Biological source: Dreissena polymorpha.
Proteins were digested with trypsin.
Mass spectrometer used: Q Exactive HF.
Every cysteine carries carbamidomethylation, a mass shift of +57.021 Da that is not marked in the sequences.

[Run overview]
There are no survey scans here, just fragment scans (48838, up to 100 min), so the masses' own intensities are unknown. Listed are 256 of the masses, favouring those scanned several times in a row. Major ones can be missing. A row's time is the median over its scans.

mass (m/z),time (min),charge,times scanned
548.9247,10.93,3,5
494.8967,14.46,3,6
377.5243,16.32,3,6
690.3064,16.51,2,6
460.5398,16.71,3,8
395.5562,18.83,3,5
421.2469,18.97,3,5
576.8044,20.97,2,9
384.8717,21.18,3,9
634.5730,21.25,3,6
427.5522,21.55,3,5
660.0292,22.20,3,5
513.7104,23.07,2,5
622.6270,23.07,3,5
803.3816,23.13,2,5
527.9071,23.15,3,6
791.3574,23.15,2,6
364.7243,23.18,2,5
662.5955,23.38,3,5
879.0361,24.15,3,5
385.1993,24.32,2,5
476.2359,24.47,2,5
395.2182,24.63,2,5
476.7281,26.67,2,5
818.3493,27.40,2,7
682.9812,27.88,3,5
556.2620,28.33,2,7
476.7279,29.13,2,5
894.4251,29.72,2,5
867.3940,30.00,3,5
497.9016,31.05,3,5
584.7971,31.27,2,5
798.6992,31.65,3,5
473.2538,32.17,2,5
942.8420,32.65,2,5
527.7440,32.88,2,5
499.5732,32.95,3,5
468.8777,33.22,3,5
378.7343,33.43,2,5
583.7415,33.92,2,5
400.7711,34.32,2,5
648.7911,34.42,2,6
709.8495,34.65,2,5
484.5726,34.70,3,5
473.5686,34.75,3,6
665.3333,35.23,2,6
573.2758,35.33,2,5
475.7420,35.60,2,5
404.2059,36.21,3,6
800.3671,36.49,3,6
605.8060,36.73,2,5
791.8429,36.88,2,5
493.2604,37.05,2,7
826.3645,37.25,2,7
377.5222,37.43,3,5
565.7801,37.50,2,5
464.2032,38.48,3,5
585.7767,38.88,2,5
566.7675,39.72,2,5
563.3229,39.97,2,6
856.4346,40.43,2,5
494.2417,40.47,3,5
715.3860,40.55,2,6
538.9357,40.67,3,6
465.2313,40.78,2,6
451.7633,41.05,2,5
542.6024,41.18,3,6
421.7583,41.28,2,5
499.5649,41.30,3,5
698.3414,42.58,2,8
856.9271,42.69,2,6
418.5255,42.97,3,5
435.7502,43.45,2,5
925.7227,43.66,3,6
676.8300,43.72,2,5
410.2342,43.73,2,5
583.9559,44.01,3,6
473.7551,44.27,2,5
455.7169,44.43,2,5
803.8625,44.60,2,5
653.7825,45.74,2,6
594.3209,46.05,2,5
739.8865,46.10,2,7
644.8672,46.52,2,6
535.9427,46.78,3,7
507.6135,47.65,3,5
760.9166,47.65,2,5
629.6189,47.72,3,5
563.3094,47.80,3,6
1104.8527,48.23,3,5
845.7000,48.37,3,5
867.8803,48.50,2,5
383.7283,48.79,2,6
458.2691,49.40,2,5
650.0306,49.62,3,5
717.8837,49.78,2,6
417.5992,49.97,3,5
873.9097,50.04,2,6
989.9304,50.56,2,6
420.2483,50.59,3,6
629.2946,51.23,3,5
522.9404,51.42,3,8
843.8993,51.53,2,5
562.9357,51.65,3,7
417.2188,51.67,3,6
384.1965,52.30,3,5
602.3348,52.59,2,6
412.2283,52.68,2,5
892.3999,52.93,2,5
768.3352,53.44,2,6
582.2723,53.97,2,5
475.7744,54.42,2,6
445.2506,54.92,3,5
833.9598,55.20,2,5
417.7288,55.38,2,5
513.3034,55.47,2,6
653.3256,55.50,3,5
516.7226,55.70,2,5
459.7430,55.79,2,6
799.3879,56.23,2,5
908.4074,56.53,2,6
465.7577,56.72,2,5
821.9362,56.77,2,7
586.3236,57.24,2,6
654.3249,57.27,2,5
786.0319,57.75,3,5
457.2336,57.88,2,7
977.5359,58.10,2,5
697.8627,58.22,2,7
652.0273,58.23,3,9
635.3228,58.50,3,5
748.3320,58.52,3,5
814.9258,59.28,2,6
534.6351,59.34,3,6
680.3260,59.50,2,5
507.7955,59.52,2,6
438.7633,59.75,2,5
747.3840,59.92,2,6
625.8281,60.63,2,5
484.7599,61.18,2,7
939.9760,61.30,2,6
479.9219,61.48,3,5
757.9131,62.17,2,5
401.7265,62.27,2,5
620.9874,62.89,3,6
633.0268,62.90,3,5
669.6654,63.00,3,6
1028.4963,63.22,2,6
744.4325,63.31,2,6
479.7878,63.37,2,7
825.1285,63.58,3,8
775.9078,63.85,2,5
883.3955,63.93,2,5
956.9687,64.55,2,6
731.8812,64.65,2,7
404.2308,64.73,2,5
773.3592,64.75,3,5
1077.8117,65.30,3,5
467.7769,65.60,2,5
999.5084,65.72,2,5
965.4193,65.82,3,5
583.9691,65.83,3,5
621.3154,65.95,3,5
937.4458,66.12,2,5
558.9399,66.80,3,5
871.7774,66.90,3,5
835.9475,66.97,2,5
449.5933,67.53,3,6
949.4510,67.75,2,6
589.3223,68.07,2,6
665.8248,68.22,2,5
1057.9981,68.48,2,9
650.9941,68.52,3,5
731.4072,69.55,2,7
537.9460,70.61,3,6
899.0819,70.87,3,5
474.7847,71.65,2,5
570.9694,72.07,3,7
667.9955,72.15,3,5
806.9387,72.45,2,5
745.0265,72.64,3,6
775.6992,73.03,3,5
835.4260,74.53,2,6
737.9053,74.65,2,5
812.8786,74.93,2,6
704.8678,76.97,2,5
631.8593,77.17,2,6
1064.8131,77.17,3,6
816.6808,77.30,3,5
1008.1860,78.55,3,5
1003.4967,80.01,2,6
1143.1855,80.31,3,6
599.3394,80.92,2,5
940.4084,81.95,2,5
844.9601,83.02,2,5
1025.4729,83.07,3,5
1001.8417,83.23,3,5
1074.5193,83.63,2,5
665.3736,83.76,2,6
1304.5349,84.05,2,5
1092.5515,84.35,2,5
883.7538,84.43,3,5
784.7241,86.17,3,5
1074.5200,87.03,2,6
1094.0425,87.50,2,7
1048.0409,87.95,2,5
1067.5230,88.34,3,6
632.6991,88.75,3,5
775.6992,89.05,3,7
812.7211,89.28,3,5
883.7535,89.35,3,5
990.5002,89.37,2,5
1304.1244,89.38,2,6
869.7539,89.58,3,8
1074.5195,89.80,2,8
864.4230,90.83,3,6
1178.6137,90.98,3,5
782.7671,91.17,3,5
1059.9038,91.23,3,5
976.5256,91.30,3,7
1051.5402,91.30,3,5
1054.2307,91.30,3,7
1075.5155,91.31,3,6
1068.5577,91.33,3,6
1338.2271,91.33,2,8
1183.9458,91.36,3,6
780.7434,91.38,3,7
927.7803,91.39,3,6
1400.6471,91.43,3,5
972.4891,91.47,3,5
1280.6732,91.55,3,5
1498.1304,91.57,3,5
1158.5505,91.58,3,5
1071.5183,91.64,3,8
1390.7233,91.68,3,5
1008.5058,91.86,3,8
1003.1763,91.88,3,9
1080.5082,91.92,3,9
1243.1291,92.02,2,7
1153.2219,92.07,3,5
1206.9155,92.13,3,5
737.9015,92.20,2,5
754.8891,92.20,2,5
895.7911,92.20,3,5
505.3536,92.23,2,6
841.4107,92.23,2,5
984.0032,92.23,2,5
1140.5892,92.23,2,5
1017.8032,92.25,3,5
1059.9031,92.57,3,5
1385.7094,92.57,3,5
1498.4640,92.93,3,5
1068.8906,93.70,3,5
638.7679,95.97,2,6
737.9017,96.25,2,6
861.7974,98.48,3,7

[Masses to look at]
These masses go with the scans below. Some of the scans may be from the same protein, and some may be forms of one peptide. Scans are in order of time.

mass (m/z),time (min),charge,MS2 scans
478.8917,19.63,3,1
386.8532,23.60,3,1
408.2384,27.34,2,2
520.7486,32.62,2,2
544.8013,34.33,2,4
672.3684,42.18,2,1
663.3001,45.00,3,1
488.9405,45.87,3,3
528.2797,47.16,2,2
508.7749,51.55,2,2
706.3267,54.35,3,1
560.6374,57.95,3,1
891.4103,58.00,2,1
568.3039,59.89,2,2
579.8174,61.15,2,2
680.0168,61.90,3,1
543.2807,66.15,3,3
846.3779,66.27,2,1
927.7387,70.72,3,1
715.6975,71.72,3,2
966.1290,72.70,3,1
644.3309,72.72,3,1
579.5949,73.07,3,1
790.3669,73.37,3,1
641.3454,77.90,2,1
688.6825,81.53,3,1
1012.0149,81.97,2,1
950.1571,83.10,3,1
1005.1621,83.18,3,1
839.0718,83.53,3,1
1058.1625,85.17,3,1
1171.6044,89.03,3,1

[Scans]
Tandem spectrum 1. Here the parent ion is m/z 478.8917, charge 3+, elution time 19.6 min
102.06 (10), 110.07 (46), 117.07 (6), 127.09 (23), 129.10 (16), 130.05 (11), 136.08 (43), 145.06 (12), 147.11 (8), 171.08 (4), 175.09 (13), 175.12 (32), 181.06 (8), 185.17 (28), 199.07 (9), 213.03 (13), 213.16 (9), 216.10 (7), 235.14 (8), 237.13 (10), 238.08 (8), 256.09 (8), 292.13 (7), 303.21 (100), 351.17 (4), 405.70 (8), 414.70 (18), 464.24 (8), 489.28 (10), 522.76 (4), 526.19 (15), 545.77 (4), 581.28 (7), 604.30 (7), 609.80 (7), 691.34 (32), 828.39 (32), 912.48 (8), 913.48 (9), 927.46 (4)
Fragment annotation:
102.06 → a1+
110.07 → Imm-H
117.07 → internal SG-CO
130.05 → b1+
136.08 → Imm-Y
145.06 → internal SG
175.12 → y1+
199.07 → b2-H2O+
216.10 → internal SGA
237.13 → internal VH
256.09 → b3-H2O+
292.13 → internal GAY
303.21 → y2+
405.70 → y7-H2O++
414.70 → y7++
464.24 → y8++
489.28 → y4+
545.77 → y9++
581.28 → y10++
604.30 → y5+
609.80 → y11++
691.34 → y6+
828.39 → y7+
927.46 → y8+
Interpretation: (ac)-SSGAYVHSDADKR (99%)

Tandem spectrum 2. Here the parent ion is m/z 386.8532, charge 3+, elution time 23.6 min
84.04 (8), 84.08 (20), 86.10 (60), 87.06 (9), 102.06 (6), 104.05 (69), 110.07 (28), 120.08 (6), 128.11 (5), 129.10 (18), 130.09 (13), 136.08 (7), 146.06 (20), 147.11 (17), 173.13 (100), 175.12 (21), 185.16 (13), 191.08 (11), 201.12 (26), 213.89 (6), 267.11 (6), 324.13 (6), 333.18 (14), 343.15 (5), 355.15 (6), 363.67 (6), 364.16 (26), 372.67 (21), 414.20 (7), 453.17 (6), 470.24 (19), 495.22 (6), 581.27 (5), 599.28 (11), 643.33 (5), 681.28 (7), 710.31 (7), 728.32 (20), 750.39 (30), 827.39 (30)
Fragment annotation:
84.04 → Imm-E-H2O
84.08 → Imm-K-NH3
86.10 → Imm-L/I
102.06 → Imm-E
104.05 → Imm-M
110.07 → Imm-H
129.10 → y1-H2O+
130.09 → y1-NH3+
147.11 → y1+
173.13 → internal SI-CO
191.08 → a2+
201.12 → internal SI
267.11 → internal EH
324.13 → internal EHG
333.18 → y3+
414.20 → y7++
453.17 → internal EEHG
470.24 → y4+
495.22 → internal VEEH
581.27 → y5-H2O+
599.28 → y5+
710.31 → y6-H2O+
728.32 → y6+
827.39 → y7+
Interpretation: MSIVEEHGEK (99%)

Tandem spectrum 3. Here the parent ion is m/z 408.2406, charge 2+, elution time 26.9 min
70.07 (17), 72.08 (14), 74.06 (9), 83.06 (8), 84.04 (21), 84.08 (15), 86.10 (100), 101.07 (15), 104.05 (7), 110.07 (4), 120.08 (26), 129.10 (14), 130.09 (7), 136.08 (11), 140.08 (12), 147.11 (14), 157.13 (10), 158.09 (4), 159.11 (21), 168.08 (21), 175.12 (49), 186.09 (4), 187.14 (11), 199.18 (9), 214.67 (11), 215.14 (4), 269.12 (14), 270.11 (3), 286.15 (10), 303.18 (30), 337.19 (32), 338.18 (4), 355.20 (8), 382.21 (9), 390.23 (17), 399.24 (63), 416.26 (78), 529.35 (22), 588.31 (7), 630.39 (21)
Fragment annotation:
74.06 → Imm-T
84.04 → Imm-Q-NH3
86.10 → Imm-L/I
101.07 → a1+
158.09 → a2+
168.08 → b2-H2O+
175.12 → y1+
186.09 → b2+
187.14 → internal TI-CO
215.14 → internal TI
269.12 → b3-H2O+
270.11 → b3-NH3+
286.15 → y2-NH3+
303.18 → y2+
382.21 → b4-H2O+
399.24 → parent-H2O++
416.26 → y3+
529.35 → y4+
630.39 → y5+
Interpretation: QGTILQR (99%)

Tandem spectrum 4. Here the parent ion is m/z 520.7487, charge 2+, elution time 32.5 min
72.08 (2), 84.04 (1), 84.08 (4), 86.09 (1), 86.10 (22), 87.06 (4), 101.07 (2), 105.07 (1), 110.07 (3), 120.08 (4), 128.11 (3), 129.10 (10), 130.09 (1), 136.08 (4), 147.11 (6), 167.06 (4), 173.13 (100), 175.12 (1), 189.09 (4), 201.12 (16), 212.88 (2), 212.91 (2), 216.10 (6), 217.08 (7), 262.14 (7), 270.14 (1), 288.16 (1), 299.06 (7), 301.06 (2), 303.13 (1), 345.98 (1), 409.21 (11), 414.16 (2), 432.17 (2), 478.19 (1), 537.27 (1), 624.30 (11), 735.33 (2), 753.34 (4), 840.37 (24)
Fragment annotation: none made
Interpretation: no confident match

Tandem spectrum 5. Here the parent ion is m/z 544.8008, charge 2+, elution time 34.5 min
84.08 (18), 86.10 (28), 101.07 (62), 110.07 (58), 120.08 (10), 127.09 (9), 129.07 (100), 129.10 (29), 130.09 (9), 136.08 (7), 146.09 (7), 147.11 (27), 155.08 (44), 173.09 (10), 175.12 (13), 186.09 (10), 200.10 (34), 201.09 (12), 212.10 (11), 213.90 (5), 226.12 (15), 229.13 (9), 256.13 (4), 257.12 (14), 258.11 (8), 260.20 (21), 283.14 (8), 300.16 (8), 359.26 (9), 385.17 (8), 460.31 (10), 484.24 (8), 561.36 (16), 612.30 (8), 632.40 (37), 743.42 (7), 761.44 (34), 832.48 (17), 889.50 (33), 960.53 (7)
Fragment annotation:
84.08 → Imm-K-NH3
86.10 → Imm-L/I
101.07 → a2+
129.07 → b2+
129.10 → y1-H2O+
130.09 → y1-NH3+
147.11 → y1+
155.08 → internal AT-H2O
173.09 → internal AT
200.10 → b3+
201.09 → internal AE
229.13 → a4+
257.12 → b4+
258.11 → internal GAE
260.20 → y2+
359.26 → y3+
460.31 → y4+
561.36 → y5+
632.40 → y6+
743.42 → y7-H2O+
761.44 → y7+
832.48 → y8+
889.50 → y9+
960.53 → y10+
Interpretation: GAAGAEATTVLK (99%)

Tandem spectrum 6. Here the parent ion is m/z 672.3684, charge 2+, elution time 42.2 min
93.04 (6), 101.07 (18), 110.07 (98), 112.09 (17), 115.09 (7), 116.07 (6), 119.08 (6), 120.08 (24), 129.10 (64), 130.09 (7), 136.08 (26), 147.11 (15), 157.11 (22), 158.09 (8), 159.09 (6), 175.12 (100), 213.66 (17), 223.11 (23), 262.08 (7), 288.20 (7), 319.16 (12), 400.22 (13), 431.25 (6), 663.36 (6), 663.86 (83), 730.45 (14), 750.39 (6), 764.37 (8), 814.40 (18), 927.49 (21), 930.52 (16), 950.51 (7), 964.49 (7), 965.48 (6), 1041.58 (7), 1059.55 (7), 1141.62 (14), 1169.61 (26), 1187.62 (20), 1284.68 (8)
Fragment annotation:
101.07 → Imm-Q
112.09 → Imm-R-NH3
157.11 → y1-H2O+
158.09 → y1-NH3+
175.12 → y1+
400.22 → y3-NH3+
663.36 → parent-H2O++
663.86 → parent-NH3++
730.45 → y6+
814.40 → b7+
927.49 → b8+
930.52 → y8+
1059.55 → y9+
1141.62 → a10+
1169.61 → b10+
1187.62 → y10+
Interpretation: RQEAESILLER (99%)

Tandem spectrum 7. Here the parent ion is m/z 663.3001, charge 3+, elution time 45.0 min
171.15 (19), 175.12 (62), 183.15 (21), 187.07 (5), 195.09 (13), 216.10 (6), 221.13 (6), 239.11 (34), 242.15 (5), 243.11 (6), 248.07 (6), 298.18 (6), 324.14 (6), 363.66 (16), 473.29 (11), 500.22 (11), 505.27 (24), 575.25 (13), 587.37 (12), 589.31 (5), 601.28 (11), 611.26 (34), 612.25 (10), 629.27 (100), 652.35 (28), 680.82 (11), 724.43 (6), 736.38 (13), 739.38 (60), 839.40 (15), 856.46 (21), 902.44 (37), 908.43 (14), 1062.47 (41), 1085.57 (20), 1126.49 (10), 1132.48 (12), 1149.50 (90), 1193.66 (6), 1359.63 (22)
Fragment annotation:
175.12 → y1+
187.07 → internal GE
239.11 → b2+
248.07 → internal SC
298.18 → internal PIS
363.66 → b7++
500.22 → b5+
505.27 → y4+
575.25 → y9++
611.26 → b6-H2O+
629.27 → b6+
652.35 → y5+
739.38 → y6+
839.40 → b8+
902.44 → y7+
908.43 → b9-H2O+
1062.47 → y8+
1132.48 → y9-NH3+
1149.50 → y9+
1359.63 → y11+
Interpretation: HTFGGEPISCYSFSKDR (90%)

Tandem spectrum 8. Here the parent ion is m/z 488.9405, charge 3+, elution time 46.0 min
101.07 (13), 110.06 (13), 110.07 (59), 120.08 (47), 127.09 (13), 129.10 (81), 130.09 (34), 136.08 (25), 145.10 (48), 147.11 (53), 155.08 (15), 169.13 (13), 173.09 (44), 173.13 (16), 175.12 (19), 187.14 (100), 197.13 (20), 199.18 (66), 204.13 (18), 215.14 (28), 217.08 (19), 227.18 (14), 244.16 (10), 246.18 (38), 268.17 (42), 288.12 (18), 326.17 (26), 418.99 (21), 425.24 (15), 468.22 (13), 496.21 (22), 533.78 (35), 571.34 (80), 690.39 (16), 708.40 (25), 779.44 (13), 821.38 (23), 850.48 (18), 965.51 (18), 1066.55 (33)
Fragment annotation: none made
Interpretation: no reliable match

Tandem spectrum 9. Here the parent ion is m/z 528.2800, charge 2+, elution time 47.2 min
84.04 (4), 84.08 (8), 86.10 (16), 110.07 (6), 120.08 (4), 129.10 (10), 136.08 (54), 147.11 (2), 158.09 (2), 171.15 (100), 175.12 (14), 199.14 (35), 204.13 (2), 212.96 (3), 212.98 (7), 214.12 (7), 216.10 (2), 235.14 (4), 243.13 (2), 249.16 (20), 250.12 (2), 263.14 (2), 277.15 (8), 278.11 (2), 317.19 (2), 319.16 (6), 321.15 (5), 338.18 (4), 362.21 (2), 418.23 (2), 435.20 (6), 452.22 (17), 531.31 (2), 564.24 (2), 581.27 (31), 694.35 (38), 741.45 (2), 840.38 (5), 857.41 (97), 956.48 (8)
Fragment annotation:
84.04 → Imm-E-H2O
86.10 → Imm-L/I
136.08 → Imm-Y
158.09 → y1-NH3+
171.15 → a2+
175.12 → y1+
199.14 → b2+
235.14 → internal VY-CO
243.13 → internal LE
249.16 → internal YL-CO
250.12 → internal NY-CO
263.14 → internal VY
277.15 → internal YL
278.11 → internal NY
321.15 → y2-NH3+
338.18 → y2+
362.21 → b3+
435.20 → y3-NH3+
452.22 → y3+
564.24 → y4-NH3+
581.27 → y4+
694.35 → y5+
840.38 → y6-NH3+
857.41 → y6+
956.48 → y7+
Interpretation: VVYLENYR (99%)

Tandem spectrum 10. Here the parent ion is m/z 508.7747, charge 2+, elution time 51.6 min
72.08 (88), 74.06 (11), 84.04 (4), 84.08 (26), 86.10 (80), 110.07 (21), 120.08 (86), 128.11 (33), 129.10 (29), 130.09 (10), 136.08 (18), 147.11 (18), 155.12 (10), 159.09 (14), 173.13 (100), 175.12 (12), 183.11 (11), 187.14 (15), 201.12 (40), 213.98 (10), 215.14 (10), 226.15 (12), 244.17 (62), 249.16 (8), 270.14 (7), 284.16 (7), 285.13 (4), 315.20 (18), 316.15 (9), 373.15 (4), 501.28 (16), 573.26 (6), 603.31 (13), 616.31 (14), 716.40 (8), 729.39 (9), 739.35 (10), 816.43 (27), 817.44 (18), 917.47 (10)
Fragment annotation:
72.08 → Imm-V
74.06 → Imm-T
84.08 → Imm-K-NH3
86.10 → Imm-L/I
129.10 → y1-H2O+
130.09 → y1-NH3+
147.11 → y1+
159.09 → Imm-W
173.13 → a2+
183.11 → b2-H2O+
201.12 → b2+
226.15 → y2-H2O+
244.17 → y2+
270.14 → b3-H2O+
315.20 → y3+
316.15 → internal SID
373.15 → internal DWA
501.28 → y4+
616.31 → y5+
729.39 → y6+
816.43 → y7+
917.47 → y8+
Interpretation: VTSIDWAPK (99%)

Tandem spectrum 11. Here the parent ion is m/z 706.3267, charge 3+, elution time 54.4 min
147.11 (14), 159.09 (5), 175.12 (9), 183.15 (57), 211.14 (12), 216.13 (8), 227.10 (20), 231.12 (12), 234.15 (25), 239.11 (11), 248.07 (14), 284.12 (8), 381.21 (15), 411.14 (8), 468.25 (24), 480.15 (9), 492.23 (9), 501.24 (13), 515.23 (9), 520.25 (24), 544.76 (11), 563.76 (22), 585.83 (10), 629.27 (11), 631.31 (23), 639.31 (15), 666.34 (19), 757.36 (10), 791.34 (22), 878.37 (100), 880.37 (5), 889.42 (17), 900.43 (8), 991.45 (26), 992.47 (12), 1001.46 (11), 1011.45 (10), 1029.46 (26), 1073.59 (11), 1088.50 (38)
Fragment annotation:
147.11 → y1+
183.15 → internal PI-CO
211.14 → internal PI
216.13 → y2-H2O+
227.10 → internal EP
234.15 → y2+
239.11 → internal HT
248.07 → internal SC
284.12 → internal GEP
381.21 → y3+
411.14 → internal SCY
468.25 → y4+
515.23 → b9++
520.25 → b4-H2O+
544.76 → y9++
563.76 → b10++
629.27 → y11-NH3++
631.31 → y5+
639.31 → b5+
791.34 → y6+
878.37 → y7+
900.43 → b8+
991.45 → y8+
1001.46 → a9+
1011.45 → b9-H2O+
1029.46 → b9+
1088.50 → y9+
Interpretation: (ac)-TEKHTFGGEPISCYSFSK (99%)

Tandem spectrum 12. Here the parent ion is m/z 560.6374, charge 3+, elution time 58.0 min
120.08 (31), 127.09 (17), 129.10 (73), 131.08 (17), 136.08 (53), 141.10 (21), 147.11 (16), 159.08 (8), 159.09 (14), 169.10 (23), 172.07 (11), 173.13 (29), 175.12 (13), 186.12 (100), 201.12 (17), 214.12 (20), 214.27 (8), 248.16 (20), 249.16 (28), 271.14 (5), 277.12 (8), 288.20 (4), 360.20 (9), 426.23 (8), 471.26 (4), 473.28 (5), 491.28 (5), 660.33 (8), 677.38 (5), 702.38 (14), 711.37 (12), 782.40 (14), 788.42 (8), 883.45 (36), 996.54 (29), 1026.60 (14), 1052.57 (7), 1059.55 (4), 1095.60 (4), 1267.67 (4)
Fragment annotation:
129.10 → y1-H2O+
136.08 → Imm-Y
147.11 → y1+
172.07 → internal GN
173.13 → internal SL-CO
186.12 → a2+
201.12 → internal SL
214.12 → b2+
248.16 → y2+
271.14 → internal GNV
471.26 → b5+
491.28 → y4+
711.37 → y6+
782.40 → y7+
883.45 → y8+
996.54 → y9+
1095.60 → y10+
Interpretation: NVSLGNVLTAGYKDTK (99%)

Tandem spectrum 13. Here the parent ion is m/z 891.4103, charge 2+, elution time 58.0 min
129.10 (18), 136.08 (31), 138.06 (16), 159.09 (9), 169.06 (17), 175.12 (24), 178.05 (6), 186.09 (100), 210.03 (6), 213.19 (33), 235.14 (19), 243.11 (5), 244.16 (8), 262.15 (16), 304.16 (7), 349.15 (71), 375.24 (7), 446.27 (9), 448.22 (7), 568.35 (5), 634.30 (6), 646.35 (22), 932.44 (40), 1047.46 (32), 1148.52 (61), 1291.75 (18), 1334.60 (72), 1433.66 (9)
Fragment annotation:
136.08 → Imm-Y
159.09 → Imm-W
169.06 → b2-NH3+
175.12 → y1+
186.09 → b2+
262.15 → y2+
349.15 → b3+
375.24 → y3+
446.27 → y4+
448.22 → b4+
634.30 → b5+
646.35 → y6+
932.44 → y9+
1047.46 → y10+
1148.52 → y11+
1334.60 → y12+
1433.66 → y13+
Interpretation: GQYVWTDGNDAEAISR (99%)

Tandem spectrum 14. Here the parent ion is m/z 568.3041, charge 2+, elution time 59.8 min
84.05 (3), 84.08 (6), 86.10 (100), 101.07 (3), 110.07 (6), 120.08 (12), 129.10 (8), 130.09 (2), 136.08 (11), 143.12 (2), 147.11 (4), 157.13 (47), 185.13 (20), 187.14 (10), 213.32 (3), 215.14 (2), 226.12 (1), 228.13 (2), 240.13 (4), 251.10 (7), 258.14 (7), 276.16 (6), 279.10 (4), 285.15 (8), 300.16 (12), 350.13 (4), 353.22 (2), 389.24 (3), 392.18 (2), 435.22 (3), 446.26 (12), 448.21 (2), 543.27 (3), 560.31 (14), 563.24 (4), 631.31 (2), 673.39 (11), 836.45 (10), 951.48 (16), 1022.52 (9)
Fragment annotation:
84.05 → Imm-E-H2O
84.08 → Imm-K-NH3
86.10 → Imm-L/I
129.10 → y1-H2O+
130.09 → y1-NH3+
136.08 → Imm-Y
147.11 → y1+
157.13 → a2+
185.13 → b2+
228.13 → internal LN
251.10 → internal DY-CO
258.14 → y2-H2O+
276.16 → y2+
279.10 → internal DY
285.15 → internal LNG
300.16 → b3+
350.13 → internal ADY
389.24 → y3+
392.18 → internal DYL
446.26 → y4+
560.31 → y5+
673.39 → y6+
836.45 → y7+
951.48 → y8+
1022.52 → y9+
Interpretation: LADYLNGLEK (75%); alternatively anything else (25%)

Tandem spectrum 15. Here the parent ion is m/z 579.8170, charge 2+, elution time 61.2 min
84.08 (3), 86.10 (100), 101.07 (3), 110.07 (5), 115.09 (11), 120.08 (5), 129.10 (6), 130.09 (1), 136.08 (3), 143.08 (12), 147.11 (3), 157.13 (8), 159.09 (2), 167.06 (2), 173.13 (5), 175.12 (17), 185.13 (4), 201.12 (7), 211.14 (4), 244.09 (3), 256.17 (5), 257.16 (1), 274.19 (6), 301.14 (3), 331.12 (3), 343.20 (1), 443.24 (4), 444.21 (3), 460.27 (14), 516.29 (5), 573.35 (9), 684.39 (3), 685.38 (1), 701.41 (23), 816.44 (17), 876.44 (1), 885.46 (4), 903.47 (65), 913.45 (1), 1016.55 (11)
Fragment annotation:
86.10 → Imm-L/I
101.07 → Imm-Q
115.09 → a2+
143.08 → b2+
157.13 → internal AI-CO
159.09 → Imm-W
173.13 → internal IS-CO
175.12 → y1+
185.13 → internal AI
201.12 → internal IS
244.09 → internal DQ
256.17 → b3+
257.16 → y2-NH3+
274.19 → y2+
331.12 → internal SDQ
343.20 → b4+
443.24 → y3-NH3+
444.21 → internal ISDQ
460.27 → y3+
573.35 → y4+
684.39 → y5-NH3+
701.41 → y5+
816.44 → y6+
903.47 → y7+
1016.55 → y8+
Interpretation: AAISDQIWVR (99%)

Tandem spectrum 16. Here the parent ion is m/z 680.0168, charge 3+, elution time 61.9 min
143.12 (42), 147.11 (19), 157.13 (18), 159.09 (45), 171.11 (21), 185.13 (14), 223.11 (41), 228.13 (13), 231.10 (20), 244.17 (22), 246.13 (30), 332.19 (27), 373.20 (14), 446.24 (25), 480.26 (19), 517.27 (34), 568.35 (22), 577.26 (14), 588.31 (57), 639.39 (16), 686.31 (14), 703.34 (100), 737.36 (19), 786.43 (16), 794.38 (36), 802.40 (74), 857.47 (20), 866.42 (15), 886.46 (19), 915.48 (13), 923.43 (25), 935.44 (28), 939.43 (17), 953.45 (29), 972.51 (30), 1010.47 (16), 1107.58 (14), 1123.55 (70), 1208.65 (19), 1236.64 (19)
Fragment annotation:
143.12 → internal IG-CO
147.11 → y1+
157.13 → a2+
159.09 → Imm-W
171.11 → internal IG
185.13 → b2+
332.19 → y3+
446.24 → y4+
517.27 → y5+
588.31 → y6+
686.31 → y7-NH3+
703.34 → y7+
802.40 → y8+
866.42 → b8+
915.48 → y9+
935.44 → b9-H2O+
953.45 → b9+
972.51 → y10+
1123.55 → b11+
1208.65 → a12+
1236.64 → b12+
Interpretation: LAWVGHDSSIGIVDAANGQK (99%)

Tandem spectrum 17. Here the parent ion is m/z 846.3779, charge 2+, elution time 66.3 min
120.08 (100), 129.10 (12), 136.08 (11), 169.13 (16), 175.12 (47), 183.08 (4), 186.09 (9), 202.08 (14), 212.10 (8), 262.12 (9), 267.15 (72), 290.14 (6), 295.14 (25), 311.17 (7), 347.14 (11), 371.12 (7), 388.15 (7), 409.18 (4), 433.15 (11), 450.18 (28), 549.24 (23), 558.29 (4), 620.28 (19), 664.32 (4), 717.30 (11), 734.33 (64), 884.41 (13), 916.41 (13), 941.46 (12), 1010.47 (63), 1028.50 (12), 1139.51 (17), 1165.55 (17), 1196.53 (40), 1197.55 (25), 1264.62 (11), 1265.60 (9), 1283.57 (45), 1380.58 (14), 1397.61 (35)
Fragment annotation:
120.08 → Imm-F
136.08 → Imm-Y
175.12 → y1+
186.09 → internal NA
202.08 → internal NS
262.12 → internal FN
267.15 → a2+
290.14 → y2+
295.14 → b2+
388.15 → internal NSGE
409.18 → b3+
433.15 → y3-NH3+
450.18 → y3+
549.24 → y4+
620.28 → y5+
717.30 → y6-NH3+
734.33 → y6+
1010.47 → y8+
1139.51 → y9+
1196.53 → y10+
1283.57 → y11+
1380.58 → y12-NH3+
1397.61 → y12+
Interpretation: FFNSGEYINAVCDR (99%)

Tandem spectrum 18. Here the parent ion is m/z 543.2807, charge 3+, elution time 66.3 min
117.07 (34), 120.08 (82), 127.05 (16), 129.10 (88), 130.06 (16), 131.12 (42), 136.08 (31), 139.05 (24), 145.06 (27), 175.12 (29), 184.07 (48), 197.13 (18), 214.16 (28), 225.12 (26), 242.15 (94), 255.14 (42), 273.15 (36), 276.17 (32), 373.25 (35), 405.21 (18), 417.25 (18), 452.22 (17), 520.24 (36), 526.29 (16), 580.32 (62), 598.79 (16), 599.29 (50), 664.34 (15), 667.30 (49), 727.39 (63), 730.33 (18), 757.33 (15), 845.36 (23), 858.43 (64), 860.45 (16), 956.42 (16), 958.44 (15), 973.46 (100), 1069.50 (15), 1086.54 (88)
Fragment annotation:
120.08 → Imm-F
129.10 → a2+
136.08 → Imm-Y
175.12 → y1+
276.17 → y2+
405.21 → y3+
520.24 → y4+
599.29 → y10-NH3++
667.30 → y5+
Interpretation: VGKEYISALFDETR (90%)

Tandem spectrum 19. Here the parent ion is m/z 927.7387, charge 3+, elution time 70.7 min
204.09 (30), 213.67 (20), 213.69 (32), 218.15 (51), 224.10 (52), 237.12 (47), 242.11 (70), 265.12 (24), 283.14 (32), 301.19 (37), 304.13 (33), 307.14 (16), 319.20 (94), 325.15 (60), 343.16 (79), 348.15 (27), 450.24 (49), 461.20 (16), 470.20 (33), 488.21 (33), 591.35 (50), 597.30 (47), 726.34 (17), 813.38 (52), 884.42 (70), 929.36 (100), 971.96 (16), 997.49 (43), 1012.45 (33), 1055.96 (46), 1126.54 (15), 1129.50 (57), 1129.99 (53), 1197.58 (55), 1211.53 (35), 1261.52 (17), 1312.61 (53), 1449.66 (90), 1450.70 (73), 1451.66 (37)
Fragment annotation:
218.15 → y2+
237.12 → internal TY-CO
242.11 → b3-H2O+
265.12 → internal TY
301.19 → y3-H2O+
304.13 → internal MTA
319.20 → y3+
343.16 → b4-H2O+
450.24 → y4+
597.30 → y5+
726.34 → y6+
813.38 → y7+
884.42 → y8+
997.49 → y9+
1012.45 → y18++
1055.96 → y19++
1126.54 → y10+
1129.50 → y20++
1197.58 → y11+
1312.61 → y12+
1449.66 → y13+
Interpretation: GTTTYFSSNCNVHDAEIASEFMTAK (99%)

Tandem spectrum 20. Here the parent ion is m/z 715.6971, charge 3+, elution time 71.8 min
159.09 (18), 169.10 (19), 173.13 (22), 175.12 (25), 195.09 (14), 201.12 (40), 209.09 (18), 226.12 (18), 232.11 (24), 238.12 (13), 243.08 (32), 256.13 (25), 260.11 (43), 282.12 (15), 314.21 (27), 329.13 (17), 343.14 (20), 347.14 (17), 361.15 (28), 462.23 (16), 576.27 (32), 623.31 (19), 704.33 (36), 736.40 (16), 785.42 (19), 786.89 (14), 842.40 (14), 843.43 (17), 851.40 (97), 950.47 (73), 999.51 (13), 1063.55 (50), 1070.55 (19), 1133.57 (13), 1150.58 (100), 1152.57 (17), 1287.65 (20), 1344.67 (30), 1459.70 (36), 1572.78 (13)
Fragment annotation:
173.13 → internal SL-CO
175.12 → y1+
195.09 → internal GH
201.12 → internal SL
232.11 → a2+
260.11 → b2+
282.12 → internal GHS
314.21 → internal SLL
329.13 → b3-H2O+
347.14 → b3+
462.23 → y4+
576.27 → y5+
704.33 → y6+
786.89 → y14++
843.43 → y15++
851.40 → y7+
950.47 → y8+
1063.55 → y9+
1133.57 → y10-NH3+
1150.58 → y10+
1287.65 → y11+
1344.67 → y12+
1459.70 → y13+
1572.78 → y14+
Interpretation: VCSLLLDGHSLVFQNTGER (75%); alternatively anything else (25%)

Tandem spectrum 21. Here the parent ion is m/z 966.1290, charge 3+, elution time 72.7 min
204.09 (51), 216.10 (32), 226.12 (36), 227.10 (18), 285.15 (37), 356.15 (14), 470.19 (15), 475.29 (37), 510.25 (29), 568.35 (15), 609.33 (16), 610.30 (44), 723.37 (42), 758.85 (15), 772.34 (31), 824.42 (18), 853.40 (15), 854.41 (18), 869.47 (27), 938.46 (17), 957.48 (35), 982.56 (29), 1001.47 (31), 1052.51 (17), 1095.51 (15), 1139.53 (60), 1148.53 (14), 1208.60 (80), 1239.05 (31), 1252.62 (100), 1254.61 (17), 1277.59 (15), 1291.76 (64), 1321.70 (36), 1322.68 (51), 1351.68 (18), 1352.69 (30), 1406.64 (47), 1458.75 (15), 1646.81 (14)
Fragment annotation:
285.15 → internal NAV
510.25 → y4+
609.33 → y5+
853.40 → y7+
957.48 → y17-NH3++
1095.51 → y9+
1208.60 → y10+
1321.70 → y11+
1458.75 → y12+
1646.81 → y14+
Interpretation: MSVSSCDAKNAVTSHILEIEDVSFEK (90%)

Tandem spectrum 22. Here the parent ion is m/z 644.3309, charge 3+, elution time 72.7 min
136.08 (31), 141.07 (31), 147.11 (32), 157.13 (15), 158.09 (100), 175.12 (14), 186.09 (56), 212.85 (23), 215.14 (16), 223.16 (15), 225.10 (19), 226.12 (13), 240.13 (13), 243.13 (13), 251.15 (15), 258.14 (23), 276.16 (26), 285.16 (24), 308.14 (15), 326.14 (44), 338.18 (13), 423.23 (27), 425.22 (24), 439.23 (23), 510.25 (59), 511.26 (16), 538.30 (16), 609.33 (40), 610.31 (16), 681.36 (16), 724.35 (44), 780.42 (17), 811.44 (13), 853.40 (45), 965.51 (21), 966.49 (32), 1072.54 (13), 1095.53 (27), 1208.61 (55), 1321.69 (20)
Relative to scan 21, the neutral mass is about 965.39 Da lighter. Recurring here: that scan's y4+, y5+, y7+, y9+, y10+ and y11+.
Fragment annotation:
147.11 → y1+
158.09 → a2+
186.09 → b2+
215.14 → internal LE-CO
223.16 → internal HI-CO
225.10 → internal SH
243.13 → internal LE
251.15 → internal HI
258.14 → y2-H2O+
276.16 → y2+
285.16 → b3+
308.14 → internal TSH-H2O
326.14 → internal TSH
338.18 → internal SHI
423.23 → y3+
425.22 → internal VTSH
439.23 → internal TSHI
510.25 → y4+
609.33 → y5+
724.35 → y6+
853.40 → y7+
965.51 → b9+
966.49 → y8+
1095.53 → y9+
1208.61 → y10+
1321.69 → y11+
Interpretation: NAVTSHILEIEDVSFEK (99%)

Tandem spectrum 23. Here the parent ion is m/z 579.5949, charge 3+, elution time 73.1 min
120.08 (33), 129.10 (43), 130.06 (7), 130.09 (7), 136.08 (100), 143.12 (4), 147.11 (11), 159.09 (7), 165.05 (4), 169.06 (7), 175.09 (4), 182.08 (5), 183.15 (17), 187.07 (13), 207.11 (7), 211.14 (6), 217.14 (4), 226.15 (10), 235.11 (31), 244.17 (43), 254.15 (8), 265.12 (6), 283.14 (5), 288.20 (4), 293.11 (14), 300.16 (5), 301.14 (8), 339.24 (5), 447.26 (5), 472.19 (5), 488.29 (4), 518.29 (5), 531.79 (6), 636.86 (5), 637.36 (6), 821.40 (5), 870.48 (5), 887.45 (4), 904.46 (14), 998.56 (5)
Fragment annotation:
120.08 → Imm-F
129.10 → y1-H2O+
130.09 → y1-NH3+
136.08 → Imm-Y
147.11 → y1+
235.11 → a2+
265.12 → internal YE-CO
293.11 → internal YE
887.45 → y7-NH3+
904.46 → y7+
Interpretation: DFYEMFPDRFQNK (60%); alternatively anything else (40%)

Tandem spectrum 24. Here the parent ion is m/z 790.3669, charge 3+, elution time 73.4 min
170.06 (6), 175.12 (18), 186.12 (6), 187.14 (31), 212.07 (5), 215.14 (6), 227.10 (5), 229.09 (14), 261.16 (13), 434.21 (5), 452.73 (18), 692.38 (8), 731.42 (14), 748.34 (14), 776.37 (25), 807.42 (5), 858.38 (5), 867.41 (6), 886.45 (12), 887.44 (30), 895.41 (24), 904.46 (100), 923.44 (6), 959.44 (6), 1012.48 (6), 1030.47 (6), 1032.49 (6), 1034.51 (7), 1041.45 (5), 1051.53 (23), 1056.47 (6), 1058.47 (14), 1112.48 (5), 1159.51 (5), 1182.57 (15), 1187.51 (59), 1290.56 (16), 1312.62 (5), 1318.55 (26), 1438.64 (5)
Fragment annotation:
212.07 → b2-NH3+
229.09 → b2+
261.16 → y2+
452.73 → y7++
692.38 → y5+
748.34 → b6+
807.42 → y6+
867.41 → a7+
886.45 → y7-H2O+
887.44 → y7-NH3+
895.41 → b7+
904.46 → y7+
1030.47 → a8+
1034.51 → y8-NH3+
1041.45 → b8-NH3+
1051.53 → y8+
1058.47 → b8+
1159.51 → a9+
1182.57 → y9+
1187.51 → b9+
1290.56 → a10+
1318.55 → b10+
Interpretation: NNTFRDFYEMFPDRFQNK (99%)

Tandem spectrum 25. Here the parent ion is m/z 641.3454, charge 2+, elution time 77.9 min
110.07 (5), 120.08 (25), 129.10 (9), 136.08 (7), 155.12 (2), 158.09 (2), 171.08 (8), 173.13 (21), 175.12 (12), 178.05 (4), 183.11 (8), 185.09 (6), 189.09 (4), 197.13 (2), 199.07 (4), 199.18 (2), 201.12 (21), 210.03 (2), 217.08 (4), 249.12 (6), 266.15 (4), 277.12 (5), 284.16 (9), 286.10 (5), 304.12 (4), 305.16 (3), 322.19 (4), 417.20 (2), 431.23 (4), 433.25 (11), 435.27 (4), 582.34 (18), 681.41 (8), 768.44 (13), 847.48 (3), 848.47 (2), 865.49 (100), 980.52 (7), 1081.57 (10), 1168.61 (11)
Fragment annotation:
120.08 → Imm-F
158.09 → y1-NH3+
171.08 → internal ST-H2O
173.13 → a2+
175.12 → y1+
183.11 → b2-H2O+
185.09 → internal PS
189.09 → internal ST
199.07 → internal TD-H2O
201.12 → b2+
217.08 → internal TD
284.16 → b3-H2O+
286.10 → internal STD-H2O
304.12 → internal STD
305.16 → y2-NH3+
322.19 → y2+
417.20 → b4+
431.23 → internal PSVF
433.25 → y7++
435.27 → y3+
582.34 → y4+
681.41 → y5+
768.44 → y6+
847.48 → y7-H2O+
848.47 → y7-NH3+
865.49 → y7+
980.52 → y8+
1081.57 → y9+
1168.61 → y10+
Interpretation: ISTDPSVFIFR (99%)

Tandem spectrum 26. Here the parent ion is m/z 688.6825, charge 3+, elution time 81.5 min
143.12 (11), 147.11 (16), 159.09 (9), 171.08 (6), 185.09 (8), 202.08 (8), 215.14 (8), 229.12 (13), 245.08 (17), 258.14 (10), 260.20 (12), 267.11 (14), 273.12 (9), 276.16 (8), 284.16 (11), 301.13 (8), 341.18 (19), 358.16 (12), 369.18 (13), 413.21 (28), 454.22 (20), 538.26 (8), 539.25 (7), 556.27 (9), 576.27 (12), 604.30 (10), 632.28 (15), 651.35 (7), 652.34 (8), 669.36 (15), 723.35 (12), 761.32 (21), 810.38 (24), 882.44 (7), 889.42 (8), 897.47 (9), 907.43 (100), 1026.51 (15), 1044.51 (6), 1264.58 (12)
Fragment annotation:
147.11 → y1+
185.09 → internal PS
215.14 → internal TL
229.12 → internal LD
245.08 → internal DE
258.14 → y2-H2O+
267.11 → internal HE
273.12 → b3+
301.13 → internal YH
358.16 → internal LDE
369.18 → b4-NH3+
413.21 → y3+
454.22 → y7++
556.27 → b6-H2O+
576.27 → y4+
632.28 → internal PSFYH
669.36 → b7-H2O+
723.35 → y5+
761.32 → internal PSFYHE
810.38 → y6+
889.42 → y7-H2O+
897.47 → b9-H2O+
907.43 → y7+
1026.51 → b10-H2O+
1044.51 → b10+
1264.58 → y10+
Interpretation: QSGISTLLDEIPSFYHEK (75%); alternatively anything else (25%)

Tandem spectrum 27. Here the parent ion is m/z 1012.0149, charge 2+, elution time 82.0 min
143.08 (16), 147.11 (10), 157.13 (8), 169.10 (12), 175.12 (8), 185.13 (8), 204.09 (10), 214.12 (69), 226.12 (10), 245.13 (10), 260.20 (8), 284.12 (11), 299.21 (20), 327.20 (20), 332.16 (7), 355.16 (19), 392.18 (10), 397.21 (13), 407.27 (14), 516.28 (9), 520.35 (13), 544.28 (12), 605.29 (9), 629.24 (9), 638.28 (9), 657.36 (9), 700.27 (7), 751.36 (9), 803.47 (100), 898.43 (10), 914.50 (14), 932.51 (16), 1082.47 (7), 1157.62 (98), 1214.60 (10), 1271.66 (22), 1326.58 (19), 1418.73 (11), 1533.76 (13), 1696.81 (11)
Fragment annotation:
143.08 → b2+
147.11 → y1+
157.13 → internal AL-CO
185.13 → internal AL
214.12 → b3+
226.12 → internal PQ
260.20 → y2+
284.12 → internal EPG
299.21 → a4+
327.20 → b4+
355.16 → internal PQE
392.18 → internal LYD
397.21 → internal PGEL
407.27 → y3+
520.35 → y4+
544.28 → internal PGELF
605.29 → b6+
638.28 → internal PQEPGE
657.36 → internal PGELFL
803.47 → y7+
914.50 → y8-H2O+
932.51 → y8+
1157.62 → y10+
1271.66 → y11+
1418.73 → y12+
1533.76 → y13+
1696.81 → y14+
Interpretation: AAALYDFNPQEPGELFLK (99%)

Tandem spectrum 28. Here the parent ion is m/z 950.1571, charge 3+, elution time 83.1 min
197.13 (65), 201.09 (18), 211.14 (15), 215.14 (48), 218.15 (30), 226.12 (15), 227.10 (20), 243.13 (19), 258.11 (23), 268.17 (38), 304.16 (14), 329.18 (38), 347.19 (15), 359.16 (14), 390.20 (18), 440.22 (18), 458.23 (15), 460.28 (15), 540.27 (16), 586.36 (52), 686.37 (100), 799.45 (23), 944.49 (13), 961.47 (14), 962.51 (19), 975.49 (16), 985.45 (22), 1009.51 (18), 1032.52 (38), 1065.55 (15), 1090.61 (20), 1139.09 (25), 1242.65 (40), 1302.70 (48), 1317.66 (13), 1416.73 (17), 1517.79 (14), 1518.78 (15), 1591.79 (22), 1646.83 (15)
Fragment annotation:
197.13 → b2-H2O+
201.09 → internal AE
211.14 → internal LP
215.14 → b2+
218.15 → y2+
227.10 → internal PE
243.13 → internal LE
258.11 → internal EQ
268.17 → b3-H2O+
304.16 → internal GVF
329.18 → y3-H2O+
347.19 → y3+
359.16 → internal TAEG
390.20 → internal FLE
460.28 → y4+
540.27 → internal PEIEA
686.37 → y6+
799.45 → y7+
944.49 → y16++
962.51 → y8+
1065.55 → y18++
1090.61 → y9+
1139.09 → y19++
1302.70 → y11+
1416.73 → y12+
1517.79 → y13+
1646.83 → y14+
Interpretation: ITAEGVFLEQLETNPDKYLPEIEAK at M+1 (65%); alternatively anything else (35%)

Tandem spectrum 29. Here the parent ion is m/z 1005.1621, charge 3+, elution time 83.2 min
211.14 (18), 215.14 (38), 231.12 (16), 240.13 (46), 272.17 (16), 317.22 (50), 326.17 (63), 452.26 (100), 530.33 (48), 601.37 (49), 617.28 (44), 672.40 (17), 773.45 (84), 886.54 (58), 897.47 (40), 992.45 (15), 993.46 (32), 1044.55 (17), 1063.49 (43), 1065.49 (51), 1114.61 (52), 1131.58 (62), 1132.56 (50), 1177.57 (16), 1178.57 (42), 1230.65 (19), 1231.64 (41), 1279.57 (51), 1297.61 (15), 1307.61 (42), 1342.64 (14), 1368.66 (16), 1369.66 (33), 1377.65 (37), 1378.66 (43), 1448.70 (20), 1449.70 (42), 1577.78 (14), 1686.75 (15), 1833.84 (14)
Fragment annotation:
240.13 → b3-H2O+
452.26 → y4+
897.47 → y9+
1044.55 → y10+
1131.58 → y11+
1230.65 → y12+
1368.66 → y25-H2O++
1377.65 → y25++
Interpretation: ASVANETEAQM(ox)LDEYIVSFTSGSIPAHK at M+2 (55%); alternatively anything else (45%)

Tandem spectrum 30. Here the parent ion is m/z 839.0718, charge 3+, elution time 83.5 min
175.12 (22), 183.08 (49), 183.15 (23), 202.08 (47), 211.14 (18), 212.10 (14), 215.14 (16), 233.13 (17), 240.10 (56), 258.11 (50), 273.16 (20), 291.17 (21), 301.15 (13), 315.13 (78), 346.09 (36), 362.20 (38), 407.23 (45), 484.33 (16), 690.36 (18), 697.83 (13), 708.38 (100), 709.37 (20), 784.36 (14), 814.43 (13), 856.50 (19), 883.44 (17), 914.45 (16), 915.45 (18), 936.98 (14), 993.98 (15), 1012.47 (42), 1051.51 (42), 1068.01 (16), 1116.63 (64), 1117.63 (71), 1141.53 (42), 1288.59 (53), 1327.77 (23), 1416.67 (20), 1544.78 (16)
Fragment annotation:
183.08 → b2-H2O+
202.08 → internal SGG
215.14 → internal TL
240.10 → b3-H2O+
258.11 → b3+
273.16 → y3-H2O+
291.17 → y3+
301.15 → internal SGGV
315.13 → b4+
346.09 → internal DDD
362.20 → y4+
883.44 → y8+
993.98 → y17++
1012.47 → y9+
1051.51 → y18++
1141.53 → y10+
1288.59 → y11+
1416.67 → y12+
1544.78 → y13+
Interpretation: (ac)-ASGGVDDDLVKKFEEFCTLAGSK (99%)

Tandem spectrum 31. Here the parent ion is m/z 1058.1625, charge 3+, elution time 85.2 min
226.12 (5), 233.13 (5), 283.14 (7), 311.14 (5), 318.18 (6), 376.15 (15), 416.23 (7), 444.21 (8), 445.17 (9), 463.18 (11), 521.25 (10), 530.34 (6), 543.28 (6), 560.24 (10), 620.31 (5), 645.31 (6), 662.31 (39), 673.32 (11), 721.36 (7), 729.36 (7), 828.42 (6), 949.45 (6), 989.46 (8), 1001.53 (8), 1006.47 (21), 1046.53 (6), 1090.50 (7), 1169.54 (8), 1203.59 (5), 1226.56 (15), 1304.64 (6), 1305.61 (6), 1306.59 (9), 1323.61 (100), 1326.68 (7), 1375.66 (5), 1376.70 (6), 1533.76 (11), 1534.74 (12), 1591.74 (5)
Fragment annotation:
318.18 → internal VFA
376.15 → internal PYD
463.18 → internal PYDS
521.25 → y4+
560.24 → internal PYDSP
620.31 → y5+
662.31 → y12++
673.32 → internal PYDSPI
721.36 → y6+
729.36 → b6+
828.42 → b7+
949.45 → y8+
989.46 → y9-NH3+
1006.47 → y9+
1046.53 → b9+
1090.50 → y20-H2O++
1169.54 → y10+
1226.56 → y11+
1305.61 → y12-H2O+
1306.59 → y12-NH3+
1323.61 → y12+
1533.76 → y14+
Interpretation: WVDTQVVFAMPYDSPIPGYGNNTVNTMR (90%)

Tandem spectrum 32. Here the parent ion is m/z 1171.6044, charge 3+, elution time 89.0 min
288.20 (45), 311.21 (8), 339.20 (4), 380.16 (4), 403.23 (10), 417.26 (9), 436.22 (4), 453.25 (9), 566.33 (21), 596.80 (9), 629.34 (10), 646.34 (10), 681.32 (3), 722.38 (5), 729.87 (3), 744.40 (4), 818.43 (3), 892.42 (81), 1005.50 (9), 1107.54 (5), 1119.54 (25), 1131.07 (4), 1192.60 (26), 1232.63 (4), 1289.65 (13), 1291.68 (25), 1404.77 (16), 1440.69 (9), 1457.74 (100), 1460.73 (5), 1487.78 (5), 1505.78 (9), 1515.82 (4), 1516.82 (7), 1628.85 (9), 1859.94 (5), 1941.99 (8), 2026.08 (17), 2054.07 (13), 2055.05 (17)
Fragment annotation:
288.20 → y2+
339.20 → internal GIPA
403.23 → y3+
417.26 → b3+
453.25 → internal PAGIN
566.33 → internal PAGINI
596.80 → b10++
629.34 → b5+
646.34 → b11++
681.32 → y5+
744.40 → b13-H2O++
818.43 → b14-NH3++
892.42 → y7+
1005.50 → y8+
1119.54 → y9+
1131.07 → b22-H2O++
1192.60 → b10+
1232.63 → y10+
1289.65 → y11+
1291.68 → b11+
1404.77 → b12+
1440.69 → y13-NH3+
1457.74 → y13+
1487.78 → b13-H2O+
1505.78 → b13+
2026.08 → a19+
2054.07 → b19+
Interpretation: FLRPDFTSLDVLTFGSSGIPAGINIPNYDDIR at M+2 (90%)

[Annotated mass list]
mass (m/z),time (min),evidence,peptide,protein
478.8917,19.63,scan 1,(ac)-SSGAYVHSDADKR,"Alpha-1,4 glucan phosphorylase (A0A9D4KVJ3)"
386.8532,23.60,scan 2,MSIVEEHGEK,"Alpha-1,4 glucan phosphorylase (A0A9D4KVJ3)"
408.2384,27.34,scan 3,QGTILQR,C1q domain-containing protein (A0A9D4DWS0)
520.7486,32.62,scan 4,unknown,-
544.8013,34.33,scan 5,GAAGAEATTVLK,Actin-related protein 2/3 complex subunit (A0A9D4RBN6)
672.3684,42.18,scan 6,RQEAESILLER,Growth factor receptor-bound protein 2 (A0A9D4RHJ1)
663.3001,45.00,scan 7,HTFGGEPISCYSFSKDR,Actin-related protein 2/3 complex subunit (A0A9D4RBN6)
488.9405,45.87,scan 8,unknown,-
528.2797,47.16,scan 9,VVYLENYR,"Alpha-1,4 glucan phosphorylase (A0A9D4KVJ3)"
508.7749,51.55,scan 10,VTSIDWAPK,Actin-related protein 2/3 complex subunit (A0A9D4RBN6)
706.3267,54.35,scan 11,(ac)-TEKHTFGGEPISCYSFSK,Actin-related protein 2/3 complex subunit (A0A9D4RBN6)
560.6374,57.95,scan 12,NVSLGNVLTAGYKDTK,Dipeptidyl peptidase 3 (A0A9D4QVA4)
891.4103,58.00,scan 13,GQYVWTDGNDAEAISR,fumarate hydratase (A0A9D4BMM3)
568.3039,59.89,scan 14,LADYLNGLEK (uncertain),-
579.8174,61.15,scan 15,AAISDQIWVR,a variant or close relative of C1q domain-containing protein (A0A9D4DWS0)
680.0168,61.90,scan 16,LAWVGHDSSIGIVDAANGQK,Actin-related protein 2/3 complex subunit (A0A9D4RBN6)
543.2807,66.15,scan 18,VGKEYISALFDETR,Peptidase M16 C-terminal domain-containing protein (A0A9D4J5S5)
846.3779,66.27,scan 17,FFNSGEYINAVCDR,"Alpha-1,4 glucan phosphorylase (A0A9D4KVJ3)"
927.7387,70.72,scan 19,GTTTYFSSNCNVHDAEIASEFMTAK,Dipeptidyl peptidase 3 (A0A9D4QVA4)
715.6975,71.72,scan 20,VCSLLLDGHSLVFQNTGER (uncertain),-
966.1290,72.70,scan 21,MSVSSCDAKNAVTSHILEIEDVSFEK,Neurotransmitter-gated ion-channel ligand-binding domain-containing protein (A0A9D4BVA7)
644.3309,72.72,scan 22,NAVTSHILEIEDVSFEK,Neurotransmitter-gated ion-channel ligand-binding domain-containing protein (A0A9D4BVA7)
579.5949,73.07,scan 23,DFYEMFPDRFQNK (uncertain),"Alpha-1,4 glucan phosphorylase (A0A9D4KVJ3), if the peptide is right"
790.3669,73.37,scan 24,NNTFRDFYEMFPDRFQNK,"Alpha-1,4 glucan phosphorylase (A0A9D4KVJ3)"
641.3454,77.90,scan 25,ISTDPSVFIFR,Alpha-macroglobulin receptor-binding domain-containing protein (A0A9D4NQI4)
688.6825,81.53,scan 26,QSGISTLLDEIPSFYHEK (uncertain),-
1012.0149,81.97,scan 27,AAALYDFNPQEPGELFLK,Growth factor receptor-bound protein 2 (A0A9D4RHJ1)
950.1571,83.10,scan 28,ITAEGVFLEQLETNPDKYLPEIEAK at M+1 (uncertain),"fumarate hydratase (A0A9D4BMM3), if the peptide is right"
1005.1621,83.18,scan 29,ASVANETEAQM(ox)LDEYIVSFTSGSIPAHK at M+2 (uncertain),"Dipeptidyl peptidase 3 (A0A9D4QVA4), if the peptide is right"
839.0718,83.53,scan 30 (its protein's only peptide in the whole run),(ac)-ASGGVDDDLVKKFEEFCTLAGSK,Tubulin polymerization-promoting protein family member 3 (A0A9D4M7A8) (rests on one peptide)
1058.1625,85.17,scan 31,WVDTQVVFAMPYDSPIPGYGNNTVNTMR,"Alpha-1,4 glucan phosphorylase (A0A9D4KVJ3)"
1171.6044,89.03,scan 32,FLRPDFTSLDVLTFGSSGIPAGINIPNYDDIR at M+2,Dipeptidyl peptidase 3 (A0A9D4QVA4)

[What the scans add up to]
- Scans 1, 2, 9, 17, 24 and 31: 6 peptides of Alpha-1,4 glucan phosphorylase (DPMN_089212, A0A9D4KVJ3). These scans cover residues 2-14, 219-246, 260-273, 432-441, 469-486 and 646-653 of its 773 residues. Scan 23 may belong here too.
- Scans 3 and 15: 2 peptides of C1q domain-containing protein (DPMN_190403, A0A9D4DWS0) or of its close relatives.
- Scans 5, 7, 10, 11 and 16: 5 peptides of Actin-related protein 2/3 complex subunit (DPMN_024500, A0A9D4RBN6). These scans cover residues 2-21, 56-64, 219-238 and 310-321 of its 371 residues.
- Scans 6 and 27: 2 peptides of Growth factor receptor-bound protein 2 (DPMN_030915, A0A9D4RHJ1). These scans cover residues 67-77 and 174-191 of its 246 residues.
- Scans 12, 19 and 32: 3 peptides of Dipeptidyl peptidase 3 (DPMN_086530, A0A9D4QVA4). These scans cover residues 189-213, 394-425 and 432-447 of its 459 residues. Scan 29 may belong here too.
- Scans 21 and 22: 2 peptides of Neurotransmitter-gated ion-channel ligand-binding domain-containing protein (DPMN_069914, A0A9D4BVA7). These scans cover residues 180-205 of its 280 residues.